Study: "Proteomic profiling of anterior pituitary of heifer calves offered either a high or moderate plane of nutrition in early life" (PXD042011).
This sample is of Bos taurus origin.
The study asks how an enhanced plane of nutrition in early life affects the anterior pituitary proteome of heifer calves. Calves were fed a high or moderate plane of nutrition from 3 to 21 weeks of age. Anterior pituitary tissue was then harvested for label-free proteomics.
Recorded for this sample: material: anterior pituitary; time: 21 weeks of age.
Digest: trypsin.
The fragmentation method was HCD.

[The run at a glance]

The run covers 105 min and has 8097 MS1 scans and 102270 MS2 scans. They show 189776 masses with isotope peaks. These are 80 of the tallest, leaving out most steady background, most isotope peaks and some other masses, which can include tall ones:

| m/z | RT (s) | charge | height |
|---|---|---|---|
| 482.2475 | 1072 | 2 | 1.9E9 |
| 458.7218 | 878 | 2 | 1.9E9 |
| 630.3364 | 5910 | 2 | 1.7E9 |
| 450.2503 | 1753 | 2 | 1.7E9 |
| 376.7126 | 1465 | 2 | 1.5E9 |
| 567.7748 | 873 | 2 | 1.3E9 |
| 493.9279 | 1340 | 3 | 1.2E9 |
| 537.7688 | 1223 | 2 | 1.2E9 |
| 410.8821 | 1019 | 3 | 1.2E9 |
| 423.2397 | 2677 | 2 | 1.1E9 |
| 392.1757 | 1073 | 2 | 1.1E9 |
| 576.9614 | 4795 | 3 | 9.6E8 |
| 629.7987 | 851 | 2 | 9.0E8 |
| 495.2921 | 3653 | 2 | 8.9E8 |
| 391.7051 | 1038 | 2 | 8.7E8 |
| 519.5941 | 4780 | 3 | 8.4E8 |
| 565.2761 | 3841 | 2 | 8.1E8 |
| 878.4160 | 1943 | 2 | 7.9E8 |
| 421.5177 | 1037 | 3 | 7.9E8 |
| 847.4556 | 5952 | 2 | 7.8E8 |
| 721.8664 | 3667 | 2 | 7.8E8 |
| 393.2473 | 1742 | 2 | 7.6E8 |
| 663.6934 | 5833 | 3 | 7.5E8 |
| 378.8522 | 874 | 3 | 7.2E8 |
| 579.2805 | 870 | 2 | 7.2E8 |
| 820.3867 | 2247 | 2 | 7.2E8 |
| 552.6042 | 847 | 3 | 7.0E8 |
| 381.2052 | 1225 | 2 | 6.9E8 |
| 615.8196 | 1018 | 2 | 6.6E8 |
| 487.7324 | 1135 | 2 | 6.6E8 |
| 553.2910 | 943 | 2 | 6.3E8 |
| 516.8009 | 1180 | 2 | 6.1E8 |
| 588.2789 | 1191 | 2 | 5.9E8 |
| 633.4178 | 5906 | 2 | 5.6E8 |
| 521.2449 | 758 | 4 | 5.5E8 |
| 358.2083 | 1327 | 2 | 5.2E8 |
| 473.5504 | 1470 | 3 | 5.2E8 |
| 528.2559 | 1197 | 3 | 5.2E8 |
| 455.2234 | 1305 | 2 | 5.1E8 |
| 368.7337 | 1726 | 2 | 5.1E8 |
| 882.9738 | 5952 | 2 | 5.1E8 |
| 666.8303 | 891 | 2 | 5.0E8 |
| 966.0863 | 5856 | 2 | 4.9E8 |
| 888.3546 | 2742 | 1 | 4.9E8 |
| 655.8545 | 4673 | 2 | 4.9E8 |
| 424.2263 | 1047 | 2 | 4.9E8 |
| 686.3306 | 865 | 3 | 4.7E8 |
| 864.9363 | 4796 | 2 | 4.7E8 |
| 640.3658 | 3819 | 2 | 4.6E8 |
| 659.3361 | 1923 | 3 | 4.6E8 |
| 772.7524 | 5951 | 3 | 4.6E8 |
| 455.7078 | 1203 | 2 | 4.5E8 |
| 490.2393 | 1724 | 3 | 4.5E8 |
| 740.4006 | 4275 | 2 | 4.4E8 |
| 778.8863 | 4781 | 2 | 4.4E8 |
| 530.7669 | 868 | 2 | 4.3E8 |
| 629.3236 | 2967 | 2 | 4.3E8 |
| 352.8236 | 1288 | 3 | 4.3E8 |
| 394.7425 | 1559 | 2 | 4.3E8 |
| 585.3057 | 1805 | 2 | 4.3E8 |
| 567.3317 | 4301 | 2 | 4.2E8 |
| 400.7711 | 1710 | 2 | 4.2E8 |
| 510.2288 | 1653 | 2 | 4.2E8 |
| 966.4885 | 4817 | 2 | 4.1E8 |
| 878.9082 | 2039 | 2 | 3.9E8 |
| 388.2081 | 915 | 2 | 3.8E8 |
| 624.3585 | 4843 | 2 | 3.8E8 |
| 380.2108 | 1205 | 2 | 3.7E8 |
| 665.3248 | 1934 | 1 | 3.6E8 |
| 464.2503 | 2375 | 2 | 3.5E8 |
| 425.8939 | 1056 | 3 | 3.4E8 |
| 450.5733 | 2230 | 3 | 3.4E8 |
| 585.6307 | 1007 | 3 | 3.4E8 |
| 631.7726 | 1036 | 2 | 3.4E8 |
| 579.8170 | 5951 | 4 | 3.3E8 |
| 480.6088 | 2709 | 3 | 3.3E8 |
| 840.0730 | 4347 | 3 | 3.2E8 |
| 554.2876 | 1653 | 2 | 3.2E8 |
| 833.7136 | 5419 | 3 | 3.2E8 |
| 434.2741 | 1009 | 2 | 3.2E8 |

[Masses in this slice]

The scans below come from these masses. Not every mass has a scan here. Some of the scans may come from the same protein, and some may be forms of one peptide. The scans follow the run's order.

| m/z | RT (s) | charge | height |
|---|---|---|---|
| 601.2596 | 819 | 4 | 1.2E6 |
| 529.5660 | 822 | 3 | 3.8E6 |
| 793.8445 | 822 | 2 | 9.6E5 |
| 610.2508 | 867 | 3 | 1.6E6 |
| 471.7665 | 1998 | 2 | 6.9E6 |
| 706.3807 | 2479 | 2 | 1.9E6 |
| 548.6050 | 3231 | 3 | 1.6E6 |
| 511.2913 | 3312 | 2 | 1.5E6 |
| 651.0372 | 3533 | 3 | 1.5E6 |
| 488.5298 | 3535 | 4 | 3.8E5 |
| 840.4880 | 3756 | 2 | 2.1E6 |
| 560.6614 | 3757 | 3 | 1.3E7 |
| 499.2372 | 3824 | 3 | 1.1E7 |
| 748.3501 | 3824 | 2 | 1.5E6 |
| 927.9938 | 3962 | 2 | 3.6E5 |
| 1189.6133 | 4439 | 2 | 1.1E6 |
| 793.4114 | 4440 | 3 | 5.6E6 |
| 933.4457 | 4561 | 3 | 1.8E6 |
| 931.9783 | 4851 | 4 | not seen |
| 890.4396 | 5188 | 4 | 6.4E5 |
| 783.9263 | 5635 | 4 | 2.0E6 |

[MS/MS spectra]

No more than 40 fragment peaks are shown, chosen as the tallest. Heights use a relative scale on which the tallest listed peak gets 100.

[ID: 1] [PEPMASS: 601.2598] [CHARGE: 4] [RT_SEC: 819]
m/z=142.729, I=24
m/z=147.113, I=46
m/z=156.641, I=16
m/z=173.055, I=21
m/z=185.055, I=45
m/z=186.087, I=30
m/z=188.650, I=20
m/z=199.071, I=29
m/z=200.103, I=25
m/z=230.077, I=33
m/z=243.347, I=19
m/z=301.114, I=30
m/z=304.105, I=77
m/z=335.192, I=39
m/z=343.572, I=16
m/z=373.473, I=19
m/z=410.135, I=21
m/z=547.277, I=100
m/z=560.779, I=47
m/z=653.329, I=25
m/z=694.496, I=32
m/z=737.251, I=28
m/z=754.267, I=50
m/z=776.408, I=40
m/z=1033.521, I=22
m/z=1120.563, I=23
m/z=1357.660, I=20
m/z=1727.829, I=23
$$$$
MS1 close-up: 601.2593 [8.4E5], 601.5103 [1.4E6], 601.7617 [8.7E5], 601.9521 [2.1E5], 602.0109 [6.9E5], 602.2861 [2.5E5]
Hits:
1. DNSEHNGPMDGQSGAETKPDSTK - strong
Interpreted peaks: 147.11: y_1+; 173.06: internal-DG; 186.09: internal-GQ; 230.08: b_2+; 301.11: internal-DGQ; 335.19: y_3+; 547.28: y_5+; 560.78: y_11++; 653.33: y_13++; 737.25: b_7-NH3+; 754.27: b_7+; 776.41: y_7+; 1033.52: y_10+; 1120.56: y_11+

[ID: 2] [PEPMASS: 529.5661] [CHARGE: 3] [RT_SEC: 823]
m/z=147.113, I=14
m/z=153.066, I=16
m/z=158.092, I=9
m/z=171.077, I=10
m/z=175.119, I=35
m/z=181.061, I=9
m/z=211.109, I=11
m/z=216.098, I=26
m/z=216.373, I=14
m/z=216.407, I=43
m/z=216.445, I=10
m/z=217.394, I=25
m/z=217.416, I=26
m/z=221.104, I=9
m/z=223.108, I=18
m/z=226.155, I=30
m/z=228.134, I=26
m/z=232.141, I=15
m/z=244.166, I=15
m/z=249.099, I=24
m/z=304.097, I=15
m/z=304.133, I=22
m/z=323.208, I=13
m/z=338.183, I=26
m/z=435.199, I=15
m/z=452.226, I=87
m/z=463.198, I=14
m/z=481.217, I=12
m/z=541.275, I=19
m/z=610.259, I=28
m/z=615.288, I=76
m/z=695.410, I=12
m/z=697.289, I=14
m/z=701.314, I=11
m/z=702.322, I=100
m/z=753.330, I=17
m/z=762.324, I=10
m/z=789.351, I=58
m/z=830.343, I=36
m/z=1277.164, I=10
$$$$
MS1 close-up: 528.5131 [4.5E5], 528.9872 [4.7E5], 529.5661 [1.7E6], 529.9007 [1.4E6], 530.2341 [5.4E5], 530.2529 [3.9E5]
Hits:
1. SQQHESTSSYNYR - very strong
Interpreted peaks: 158.09: y_1-NH3+; 175.12: y_1+; 216.10: b_2+; 338.18: y_2+; 435.20: y_3-NH3+; 452.23: y_3+; 481.22: b_4+; 610.26: b_5+; 615.29: y_4+; 697.29: b_6+; 702.32: y_5+; 789.35: y_6+

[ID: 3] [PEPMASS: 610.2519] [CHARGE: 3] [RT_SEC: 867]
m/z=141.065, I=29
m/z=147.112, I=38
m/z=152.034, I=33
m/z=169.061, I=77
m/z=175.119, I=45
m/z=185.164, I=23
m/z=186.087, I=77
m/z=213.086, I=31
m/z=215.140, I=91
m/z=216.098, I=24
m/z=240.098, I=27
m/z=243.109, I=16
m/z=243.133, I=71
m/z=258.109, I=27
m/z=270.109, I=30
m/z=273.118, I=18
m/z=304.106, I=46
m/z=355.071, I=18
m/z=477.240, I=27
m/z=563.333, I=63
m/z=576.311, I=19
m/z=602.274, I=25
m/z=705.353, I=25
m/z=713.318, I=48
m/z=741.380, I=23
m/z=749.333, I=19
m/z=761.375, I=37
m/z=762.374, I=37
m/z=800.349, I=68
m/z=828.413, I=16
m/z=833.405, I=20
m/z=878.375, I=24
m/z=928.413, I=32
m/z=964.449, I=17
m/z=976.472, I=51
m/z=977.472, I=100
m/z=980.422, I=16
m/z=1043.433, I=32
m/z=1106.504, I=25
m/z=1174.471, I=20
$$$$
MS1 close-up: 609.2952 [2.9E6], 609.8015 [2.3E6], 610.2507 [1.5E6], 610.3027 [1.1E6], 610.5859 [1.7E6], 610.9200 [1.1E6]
Hits:
1. GQGPDEAMDGASGENEHK - strong
Interpreted peaks: 147.11: y_1+; 169.06: b_2-NH3+; 186.09: b_2+; 216.10: internal-GAS; 243.11: b_3+; 270.11: internal-GPD; 273.12: internal-GASG; 713.32: y_6+; 800.35: y_7+; 928.41: y_9+; 1043.43: y_10+; 1174.47: y_11+

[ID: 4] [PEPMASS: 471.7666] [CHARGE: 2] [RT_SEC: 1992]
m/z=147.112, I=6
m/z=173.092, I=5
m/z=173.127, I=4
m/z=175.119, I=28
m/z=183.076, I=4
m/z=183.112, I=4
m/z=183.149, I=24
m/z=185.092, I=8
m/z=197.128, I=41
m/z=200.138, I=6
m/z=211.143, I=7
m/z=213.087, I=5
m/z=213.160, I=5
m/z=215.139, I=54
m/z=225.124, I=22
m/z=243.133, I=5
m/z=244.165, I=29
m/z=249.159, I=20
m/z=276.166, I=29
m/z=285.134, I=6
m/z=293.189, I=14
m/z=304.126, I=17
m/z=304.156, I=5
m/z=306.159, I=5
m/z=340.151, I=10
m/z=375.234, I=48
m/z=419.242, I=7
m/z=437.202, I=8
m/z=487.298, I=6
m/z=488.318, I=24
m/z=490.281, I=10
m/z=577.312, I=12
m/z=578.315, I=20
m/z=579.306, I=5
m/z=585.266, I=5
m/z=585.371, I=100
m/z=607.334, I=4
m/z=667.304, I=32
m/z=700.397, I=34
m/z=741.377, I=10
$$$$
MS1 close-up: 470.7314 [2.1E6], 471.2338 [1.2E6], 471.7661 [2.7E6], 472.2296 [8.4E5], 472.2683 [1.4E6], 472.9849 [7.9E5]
Hits:
1. EIDPIVTR - very strong
Interpreted peaks: 175.12: y_1+; 183.15: internal-PI-CO; 185.09: internal-DP-CO; 211.14: internal-PI; 213.09: internal-DP; 213.16: internal-IV; 215.14: a_2+; 225.12: b_2-H2O+; 243.13: b_2+; 276.17: y_2+; 293.19: y_5++; 340.15: b_3-H2O+; 375.23: y_3+; 437.20: b_4-H2O+; 488.32: y_4+; 585.37: y_5+; 700.40: y_6+

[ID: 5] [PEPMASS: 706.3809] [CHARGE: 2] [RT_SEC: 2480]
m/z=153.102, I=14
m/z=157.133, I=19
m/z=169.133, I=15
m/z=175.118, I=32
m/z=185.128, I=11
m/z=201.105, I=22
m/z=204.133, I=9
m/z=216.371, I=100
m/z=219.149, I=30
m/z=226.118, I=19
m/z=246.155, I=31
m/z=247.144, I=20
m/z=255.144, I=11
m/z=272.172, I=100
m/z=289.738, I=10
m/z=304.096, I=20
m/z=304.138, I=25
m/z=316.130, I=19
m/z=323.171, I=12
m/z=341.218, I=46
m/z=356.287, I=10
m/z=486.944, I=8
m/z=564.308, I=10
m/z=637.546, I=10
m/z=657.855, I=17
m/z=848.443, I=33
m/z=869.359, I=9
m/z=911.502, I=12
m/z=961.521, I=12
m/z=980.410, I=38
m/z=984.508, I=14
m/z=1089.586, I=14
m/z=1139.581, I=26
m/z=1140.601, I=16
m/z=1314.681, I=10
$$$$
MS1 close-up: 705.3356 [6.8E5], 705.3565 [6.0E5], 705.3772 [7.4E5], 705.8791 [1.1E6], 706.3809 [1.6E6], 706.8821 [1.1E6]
Hits:
1. PPQQISISSVEAR - very strong
Interpreted peaks: 175.12: y_1+; 246.16: y_2+; 323.17: b_3+; 564.31: b_5+; 657.86: y_12++; 848.44: y_8+; 961.52: y_9+; 1089.59: y_10+; 1314.68: y_12+

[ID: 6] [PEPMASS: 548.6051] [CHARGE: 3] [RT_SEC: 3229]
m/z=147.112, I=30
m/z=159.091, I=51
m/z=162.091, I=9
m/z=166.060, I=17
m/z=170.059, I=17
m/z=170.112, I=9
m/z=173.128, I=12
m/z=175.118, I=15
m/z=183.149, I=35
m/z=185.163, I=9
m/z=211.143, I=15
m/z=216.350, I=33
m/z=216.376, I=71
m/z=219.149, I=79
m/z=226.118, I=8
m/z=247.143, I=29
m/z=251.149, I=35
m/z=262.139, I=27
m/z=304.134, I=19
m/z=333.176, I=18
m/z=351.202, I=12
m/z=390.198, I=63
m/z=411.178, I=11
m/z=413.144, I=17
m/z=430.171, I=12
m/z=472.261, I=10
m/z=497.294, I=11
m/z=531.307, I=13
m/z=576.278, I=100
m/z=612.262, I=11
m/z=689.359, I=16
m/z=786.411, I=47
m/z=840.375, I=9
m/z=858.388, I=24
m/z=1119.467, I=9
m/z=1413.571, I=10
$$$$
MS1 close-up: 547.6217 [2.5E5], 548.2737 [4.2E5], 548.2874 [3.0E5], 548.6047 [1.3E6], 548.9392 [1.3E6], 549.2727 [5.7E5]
Hits:
1. FVIHC[Carbamidomethyl]NSPIWGADK - very strong
Interpreted peaks: 147.11: y_1+; 159.09: immonium W; 183.15: internal-PI-CO; 211.14: internal-PI; 219.15: a_2+; 247.14: b_2+; 251.15: internal-IH; 262.14: y_2+; 333.18: y_3+; 390.20: y_4+; 411.18: internal-IHC[Carbamidomethyl]; 430.17: internal-WGAD; 576.28: y_5+; 689.36: y_6+; 786.41: y_7+; 840.38: b_7-H2O+; 858.39: b_7+

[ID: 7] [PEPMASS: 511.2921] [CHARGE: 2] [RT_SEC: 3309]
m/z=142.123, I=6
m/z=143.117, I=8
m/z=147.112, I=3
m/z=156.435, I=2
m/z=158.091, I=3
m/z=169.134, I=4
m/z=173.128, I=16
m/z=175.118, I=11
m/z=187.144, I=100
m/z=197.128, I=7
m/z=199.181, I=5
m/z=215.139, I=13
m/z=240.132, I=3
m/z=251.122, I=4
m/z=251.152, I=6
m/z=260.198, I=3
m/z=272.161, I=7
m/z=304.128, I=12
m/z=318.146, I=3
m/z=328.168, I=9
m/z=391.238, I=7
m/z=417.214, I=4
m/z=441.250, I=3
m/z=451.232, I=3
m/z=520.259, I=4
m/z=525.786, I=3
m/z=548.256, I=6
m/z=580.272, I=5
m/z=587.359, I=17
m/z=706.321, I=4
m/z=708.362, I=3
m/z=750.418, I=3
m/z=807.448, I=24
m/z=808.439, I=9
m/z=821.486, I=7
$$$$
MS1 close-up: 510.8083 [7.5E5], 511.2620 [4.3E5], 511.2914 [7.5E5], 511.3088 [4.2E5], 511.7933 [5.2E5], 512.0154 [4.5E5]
Hits:
1. TIGYPVMIK - very strong
Interpreted peaks: 147.11: y_1+; 187.14: a_2+; 197.13: b_2-H2O+; 215.14: b_2+; 260.20: y_2+; 272.16: b_3+; 318.15: internal-GYP; 328.17: internal-PVM; 391.24: y_3+; 417.21: b_4-H2O+; 441.25: internal-PVMI; 587.36: y_5+; 750.42: y_6+; 807.45: y_7+

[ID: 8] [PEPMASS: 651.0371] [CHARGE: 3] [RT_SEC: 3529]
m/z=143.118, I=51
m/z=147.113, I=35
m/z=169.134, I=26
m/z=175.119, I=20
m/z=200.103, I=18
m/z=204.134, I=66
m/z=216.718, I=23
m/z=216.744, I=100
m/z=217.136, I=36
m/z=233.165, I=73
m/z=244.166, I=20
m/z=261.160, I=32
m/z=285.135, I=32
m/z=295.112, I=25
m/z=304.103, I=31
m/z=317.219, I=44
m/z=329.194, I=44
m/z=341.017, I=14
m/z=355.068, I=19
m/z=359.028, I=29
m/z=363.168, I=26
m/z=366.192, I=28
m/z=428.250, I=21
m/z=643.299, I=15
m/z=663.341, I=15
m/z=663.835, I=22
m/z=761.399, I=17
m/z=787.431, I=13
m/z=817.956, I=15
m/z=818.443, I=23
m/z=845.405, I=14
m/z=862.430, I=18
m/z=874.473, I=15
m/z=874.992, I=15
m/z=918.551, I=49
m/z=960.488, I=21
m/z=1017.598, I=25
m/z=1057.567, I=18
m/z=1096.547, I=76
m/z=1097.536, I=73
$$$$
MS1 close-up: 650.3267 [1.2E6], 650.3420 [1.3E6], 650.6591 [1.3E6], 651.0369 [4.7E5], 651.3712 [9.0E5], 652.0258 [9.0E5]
Hits:
1. DRIEEIRLEGNPVILGK - strong
Interpreted peaks: 147.11: y_1+; 204.13: y_2+; 317.22: y_3+; 643.30: b_5+; 663.34: b_11++; 761.40: b_13++; 817.96: b_14++; 874.47: b_15++; 918.55: y_16++

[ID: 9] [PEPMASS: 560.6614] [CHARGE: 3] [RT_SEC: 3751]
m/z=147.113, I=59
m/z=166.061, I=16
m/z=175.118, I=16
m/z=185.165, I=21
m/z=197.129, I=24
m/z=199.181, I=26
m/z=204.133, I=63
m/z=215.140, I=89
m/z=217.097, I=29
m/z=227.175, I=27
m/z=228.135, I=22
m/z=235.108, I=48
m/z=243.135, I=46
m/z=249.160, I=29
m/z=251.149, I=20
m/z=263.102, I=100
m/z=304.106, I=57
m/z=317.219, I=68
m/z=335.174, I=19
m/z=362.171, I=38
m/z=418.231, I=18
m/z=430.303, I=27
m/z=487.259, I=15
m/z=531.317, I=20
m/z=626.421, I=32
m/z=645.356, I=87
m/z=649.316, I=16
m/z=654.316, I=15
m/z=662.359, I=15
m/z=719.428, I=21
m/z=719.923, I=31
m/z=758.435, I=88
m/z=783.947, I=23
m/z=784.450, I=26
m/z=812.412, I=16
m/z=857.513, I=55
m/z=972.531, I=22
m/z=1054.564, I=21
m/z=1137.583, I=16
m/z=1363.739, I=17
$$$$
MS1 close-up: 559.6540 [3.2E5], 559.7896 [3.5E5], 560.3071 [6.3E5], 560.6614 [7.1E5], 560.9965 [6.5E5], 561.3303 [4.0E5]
Compared with scan 8, the neutral mass is about 271.13 Da lighter. Recurring here: that scan's y_1+, y_2+ and y_3+.
Hits:
1. IEEIRLEGNPVILGK - very strong
Interpreted peaks: 147.11: y_1+; 204.13: y_2+; 215.14: a_2+; 243.14: b_2+; 317.22: y_3+; 430.30: y_4+; 626.42: y_6+; 719.43: y_13++; 758.44: b_14-H2O++; 783.95: y_14++; 784.45: y_14++ isotope; 1054.56: b_9+

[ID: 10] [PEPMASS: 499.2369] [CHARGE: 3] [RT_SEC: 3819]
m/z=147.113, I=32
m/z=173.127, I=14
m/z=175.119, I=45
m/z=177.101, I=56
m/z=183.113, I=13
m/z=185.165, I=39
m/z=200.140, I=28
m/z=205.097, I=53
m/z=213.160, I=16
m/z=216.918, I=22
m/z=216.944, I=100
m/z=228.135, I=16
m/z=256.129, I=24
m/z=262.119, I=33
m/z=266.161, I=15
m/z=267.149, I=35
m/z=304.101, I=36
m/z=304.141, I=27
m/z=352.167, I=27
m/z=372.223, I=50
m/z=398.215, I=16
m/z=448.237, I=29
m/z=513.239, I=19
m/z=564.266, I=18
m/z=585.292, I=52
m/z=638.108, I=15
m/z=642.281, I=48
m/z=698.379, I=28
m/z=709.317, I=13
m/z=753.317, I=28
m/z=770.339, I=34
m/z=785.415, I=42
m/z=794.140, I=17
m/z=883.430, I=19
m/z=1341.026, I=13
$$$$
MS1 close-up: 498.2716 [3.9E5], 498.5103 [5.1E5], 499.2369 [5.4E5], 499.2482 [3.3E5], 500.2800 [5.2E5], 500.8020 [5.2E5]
Hits:
1. FGFFNLQEDNHK - very strong
Interpreted peaks: 147.11: y_1+; 177.10: a_2+; 205.10: b_2+; 266.16: y_2-H2O+; 267.15: y_2-NH3+; 352.17: b_3+; 398.22: y_3+; 513.24: y_4+; 564.27: y_9-NH3++; 642.28: y_5+; 753.32: y_6-NH3+; 770.34: y_6+; 883.43: y_7+

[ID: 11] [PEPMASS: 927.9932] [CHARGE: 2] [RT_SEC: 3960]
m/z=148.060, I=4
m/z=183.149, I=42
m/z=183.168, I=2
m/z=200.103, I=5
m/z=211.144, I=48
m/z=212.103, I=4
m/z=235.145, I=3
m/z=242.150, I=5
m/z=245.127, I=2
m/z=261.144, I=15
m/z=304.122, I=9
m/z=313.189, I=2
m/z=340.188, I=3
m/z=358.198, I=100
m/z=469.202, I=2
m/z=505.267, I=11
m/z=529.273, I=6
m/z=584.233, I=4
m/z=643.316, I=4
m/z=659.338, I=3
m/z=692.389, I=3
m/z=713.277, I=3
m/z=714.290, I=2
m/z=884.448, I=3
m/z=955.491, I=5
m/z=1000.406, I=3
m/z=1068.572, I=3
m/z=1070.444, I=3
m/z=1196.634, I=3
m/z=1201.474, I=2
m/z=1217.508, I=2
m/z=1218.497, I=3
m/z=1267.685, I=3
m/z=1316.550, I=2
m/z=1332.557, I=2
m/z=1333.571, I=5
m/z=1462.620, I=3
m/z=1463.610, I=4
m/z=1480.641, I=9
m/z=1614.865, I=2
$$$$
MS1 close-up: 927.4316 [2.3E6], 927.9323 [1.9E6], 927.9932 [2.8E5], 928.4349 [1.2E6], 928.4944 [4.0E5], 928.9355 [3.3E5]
Hits:
1. IQAQFAQLAQLNPQER - strong
Interpreted peaks: 242.15: b_2+; 313.19: b_3+; 529.27: y_4+; 643.32: y_5+; 659.34: b_6+; 884.45: y_7+; 955.49: y_8+; 1068.57: y_9+; 1196.63: y_10+; 1267.69: y_11+

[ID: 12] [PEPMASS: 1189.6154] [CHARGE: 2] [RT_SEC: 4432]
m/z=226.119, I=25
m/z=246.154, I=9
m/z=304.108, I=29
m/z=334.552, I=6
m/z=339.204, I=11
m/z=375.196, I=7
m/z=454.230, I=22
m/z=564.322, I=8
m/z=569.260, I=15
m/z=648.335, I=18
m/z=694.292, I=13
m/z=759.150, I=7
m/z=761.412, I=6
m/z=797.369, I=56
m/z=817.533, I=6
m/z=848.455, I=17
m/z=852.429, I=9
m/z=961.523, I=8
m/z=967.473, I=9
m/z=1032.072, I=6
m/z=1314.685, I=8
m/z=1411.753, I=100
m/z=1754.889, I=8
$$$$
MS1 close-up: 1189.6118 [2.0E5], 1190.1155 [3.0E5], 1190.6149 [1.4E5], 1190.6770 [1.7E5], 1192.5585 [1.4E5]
Compared with scan 5, this peptide measures about 966.47 Da heavier. The peaks in common include scan 5's y_2+, y_8+, y_9+ and y_12+.
Hits:
1. VAPQLDDLDPPQQISISSVEAR - strong
Interpreted peaks: 226.12: internal-PQ; 246.15: y_2+; 339.20: internal-PQL; 375.20: y_3+; 454.23: internal-PQLD; 648.34: y_6+; 761.41: y_7+; 848.46: y_8+; 852.43: b_8+; 961.52: y_9+; 967.47: b_9+; 1314.69: y_12+; 1411.75: y_13+; 1754.89: y_16+

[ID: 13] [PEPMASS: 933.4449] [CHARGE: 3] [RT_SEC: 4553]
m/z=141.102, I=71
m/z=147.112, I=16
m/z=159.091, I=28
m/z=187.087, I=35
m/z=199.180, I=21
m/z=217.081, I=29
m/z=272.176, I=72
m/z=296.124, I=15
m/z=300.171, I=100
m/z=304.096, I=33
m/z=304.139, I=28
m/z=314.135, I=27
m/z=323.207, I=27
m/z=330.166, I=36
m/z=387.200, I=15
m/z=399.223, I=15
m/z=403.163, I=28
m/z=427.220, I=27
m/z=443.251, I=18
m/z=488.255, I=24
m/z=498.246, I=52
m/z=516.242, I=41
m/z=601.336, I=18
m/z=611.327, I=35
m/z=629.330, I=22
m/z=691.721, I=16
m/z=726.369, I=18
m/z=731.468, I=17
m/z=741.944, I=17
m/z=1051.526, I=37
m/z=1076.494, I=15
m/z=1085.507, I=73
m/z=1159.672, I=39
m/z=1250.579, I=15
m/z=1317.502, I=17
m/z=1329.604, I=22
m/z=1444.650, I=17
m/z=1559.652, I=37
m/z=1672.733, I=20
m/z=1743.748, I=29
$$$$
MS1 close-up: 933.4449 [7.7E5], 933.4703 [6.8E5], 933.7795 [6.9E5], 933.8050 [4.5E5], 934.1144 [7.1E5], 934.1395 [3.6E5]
Hits:
1. LWSEIPSEIAIDDYDSSGTSKDEIK - strong
Interpreted peaks: 147.11: y_1+; 159.09: immonium W; 217.08: internal-SE; 272.18: a_2+; 296.12: internal-PSE-H2O; 300.17: b_2+; 314.14: internal-PSE; 330.17: internal-SEI; 387.20: b_3+; 427.22: internal-SEIP; 516.24: b_4+; 611.33: b_5-H2O+; 629.33: b_5+; 726.37: b_6+; 1051.53: y_10+; 1076.49: y_20-H2O++; 1085.51: y_20++; 1329.60: y_12+; 1444.65: y_13+; 1559.65: y_14+; 1672.73: y_15+; 1743.75: y_16+

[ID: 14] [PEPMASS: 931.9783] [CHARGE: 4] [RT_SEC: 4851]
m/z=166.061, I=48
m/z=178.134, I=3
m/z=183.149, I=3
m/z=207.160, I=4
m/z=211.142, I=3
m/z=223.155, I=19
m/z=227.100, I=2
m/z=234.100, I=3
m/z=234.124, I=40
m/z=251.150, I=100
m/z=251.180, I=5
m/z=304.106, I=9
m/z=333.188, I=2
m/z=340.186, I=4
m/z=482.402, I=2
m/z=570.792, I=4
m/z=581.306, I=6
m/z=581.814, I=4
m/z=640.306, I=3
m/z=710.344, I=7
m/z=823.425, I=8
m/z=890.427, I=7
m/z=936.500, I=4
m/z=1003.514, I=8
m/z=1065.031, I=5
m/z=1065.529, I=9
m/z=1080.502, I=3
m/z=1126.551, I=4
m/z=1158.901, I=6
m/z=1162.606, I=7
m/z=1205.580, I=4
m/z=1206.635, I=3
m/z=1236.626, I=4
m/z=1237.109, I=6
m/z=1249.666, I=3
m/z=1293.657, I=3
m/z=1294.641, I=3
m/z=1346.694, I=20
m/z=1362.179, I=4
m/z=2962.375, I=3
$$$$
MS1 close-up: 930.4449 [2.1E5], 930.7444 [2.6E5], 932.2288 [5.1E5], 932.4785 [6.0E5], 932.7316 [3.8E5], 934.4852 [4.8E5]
Hits:
1. IHPLENGEIHISLINGRPSADDPSPELLEFTSAR - strong
Interpreted peaks: 183.15: internal-PL-CO; 211.14: internal-PL; 223.16: a_2+; 227.10: internal-PE; 251.15: b_2+; 333.19: y_3+; 340.19: internal-PLE; 570.79: b_10++; 581.31: y_5+; 581.81: y_10++; 710.34: y_6+; 823.43: y_7+; 890.43: b_8+; 936.50: y_8+; 1003.51: b_9+; 1126.55: y_31+++; 1158.90: y_32+++; 1162.61: y_10+; 1236.63: y_23++; 1249.67: y_11+; 1346.69: y_12+

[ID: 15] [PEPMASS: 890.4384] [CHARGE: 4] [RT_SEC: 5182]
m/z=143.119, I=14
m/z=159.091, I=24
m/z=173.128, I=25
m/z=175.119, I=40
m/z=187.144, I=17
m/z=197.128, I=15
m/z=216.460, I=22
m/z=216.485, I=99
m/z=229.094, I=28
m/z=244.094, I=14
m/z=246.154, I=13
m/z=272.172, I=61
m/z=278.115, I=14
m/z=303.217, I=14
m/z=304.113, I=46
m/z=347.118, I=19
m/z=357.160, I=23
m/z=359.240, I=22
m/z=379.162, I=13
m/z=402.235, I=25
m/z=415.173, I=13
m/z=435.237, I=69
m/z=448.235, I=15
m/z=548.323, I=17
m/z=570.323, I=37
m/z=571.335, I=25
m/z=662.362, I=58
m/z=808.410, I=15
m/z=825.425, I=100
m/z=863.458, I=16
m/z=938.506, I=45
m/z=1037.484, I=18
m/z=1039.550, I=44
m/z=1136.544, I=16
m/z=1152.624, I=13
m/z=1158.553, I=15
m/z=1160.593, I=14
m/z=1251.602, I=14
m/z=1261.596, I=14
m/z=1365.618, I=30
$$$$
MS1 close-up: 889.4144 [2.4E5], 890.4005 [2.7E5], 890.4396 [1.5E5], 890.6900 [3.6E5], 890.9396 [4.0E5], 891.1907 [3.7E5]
Hits:
1. SLDNVVYKPWQYHAVTDTEC[Carbamidomethyl]LTLYNIYPR - strong
Interpreted peaks: 159.09: immonium W; 173.13: a_2+; 175.12: y_1+; 272.17: y_2+; 278.12: internal-YN; 435.24: y_3+; 548.32: y_4+; 662.36: y_5+; 808.41: y_6-NH3+; 825.43: y_6+; 938.51: y_7+; 1039.55: y_8+; 1152.62: y_9+; 1251.60: b_21-H2O++

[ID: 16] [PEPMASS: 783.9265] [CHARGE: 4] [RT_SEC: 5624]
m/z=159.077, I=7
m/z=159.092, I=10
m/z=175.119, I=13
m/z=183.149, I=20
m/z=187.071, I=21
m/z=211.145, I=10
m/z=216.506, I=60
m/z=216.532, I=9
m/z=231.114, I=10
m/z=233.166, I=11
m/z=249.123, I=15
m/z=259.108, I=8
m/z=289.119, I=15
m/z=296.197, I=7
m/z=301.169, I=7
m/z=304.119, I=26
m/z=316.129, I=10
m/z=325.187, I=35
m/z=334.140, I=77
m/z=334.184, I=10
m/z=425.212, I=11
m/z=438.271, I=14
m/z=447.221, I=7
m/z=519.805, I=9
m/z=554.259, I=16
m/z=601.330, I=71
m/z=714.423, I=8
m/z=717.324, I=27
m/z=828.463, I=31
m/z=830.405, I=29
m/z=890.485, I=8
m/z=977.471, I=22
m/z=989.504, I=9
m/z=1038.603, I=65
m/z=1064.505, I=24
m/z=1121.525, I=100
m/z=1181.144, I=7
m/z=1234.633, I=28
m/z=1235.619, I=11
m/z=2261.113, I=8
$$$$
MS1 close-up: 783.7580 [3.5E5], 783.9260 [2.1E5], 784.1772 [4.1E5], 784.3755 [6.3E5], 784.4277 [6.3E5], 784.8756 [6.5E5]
Hits:
1. KLHNLSFLYLDHNALESVPLNLPESLR - weak
Interpreted peaks: 175.12: y_1+; 301.17: y_5++; 325.19: internal-PLN; 438.27: internal-PLNL; 519.81: y_9++; 601.33: y_5+; 714.42: y_6+; 828.46: y_7+; 890.49: b_15++; 989.50: b_17-H2O++; 1038.60: y_9+

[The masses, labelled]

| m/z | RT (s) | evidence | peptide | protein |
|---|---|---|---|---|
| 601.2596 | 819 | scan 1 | DNSEHNGPMDGQSGAETKPDSTK | HSPA4L |
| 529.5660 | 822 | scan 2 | SQQHESTSSYNYR | ITPR1 |
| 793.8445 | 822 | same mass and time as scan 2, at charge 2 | SQQHESTSSYNYR | ITPR1 |
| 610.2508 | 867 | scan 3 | GQGPDEAMDGASGENEHK | ITPR1 |
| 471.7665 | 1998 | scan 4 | EIDPIVTR | LAMA2 |
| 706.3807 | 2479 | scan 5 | PPQQISISSVEAR | LAMA2 |
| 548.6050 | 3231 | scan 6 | FVIHC[Carbamidomethyl]NSPIWGADK | MACROH2A1 |
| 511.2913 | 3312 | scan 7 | TIGYPVMIK | MCCC1 |
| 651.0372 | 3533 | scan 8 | DRIEEIRLEGNPVILGK | OGN |
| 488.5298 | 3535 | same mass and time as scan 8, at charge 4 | DRIEEIRLEGNPVILGK | OGN |
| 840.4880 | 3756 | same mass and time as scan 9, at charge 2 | IEEIRLEGNPVILGK | OGN |
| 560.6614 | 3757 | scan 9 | IEEIRLEGNPVILGK | OGN |
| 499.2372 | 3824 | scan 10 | FGFFNLQEDNHK | LAMA2 |
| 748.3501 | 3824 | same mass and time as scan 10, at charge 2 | FGFFNLQEDNHK | LAMA2 |
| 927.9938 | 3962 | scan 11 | IQAQFAQLAQLNPQER | STAT5A (or a close relative) |
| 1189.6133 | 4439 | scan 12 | VAPQLDDLDPPQQISISSVEAR | LAMA2 |
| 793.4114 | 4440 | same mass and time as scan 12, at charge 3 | VAPQLDDLDPPQQISISSVEAR | LAMA2 |
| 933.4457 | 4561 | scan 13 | LWSEIPSEIAIDDYDSSGTSKDEIK | ITPR1 |
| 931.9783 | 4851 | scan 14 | IHPLENGEIHISLINGRPSADDPSPELLEFTSAR | LAMA2 |
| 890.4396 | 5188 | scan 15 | SLDNVVYKPWQYHAVTDTEC[Carbamidomethyl]LTLYNIYPR | LAMA2 |
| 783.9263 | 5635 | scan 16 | KLHNLSFLYLDHNALESVPLNLPESLR (uncertain) | OGN, if the peptide is right |

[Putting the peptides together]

- Scans 2, 3 and 13: 3 peptides of Inositol 1,4,5-trisphosphate-gated calcium channel ITPR1 (ITPR1, Q9TU34). These scans cover residues 806-830, 1136-1153 and 1162-1174 of its 2709 residues.
- Scans 4, 5, 10, 12, 14 and 15: 6 peptides of Laminin subunit alpha-2 (LAMA2, F1MMT2). These scans cover residues 163-191, 212-245, 271-278, 508-519 and 560-581 of its 3122 residues.
- Scans 8 and 9: 2 peptides of Mimecan (OGN, P19879). These scans cover residues 266-282 of its 299 residues. Scan 16 may belong here too.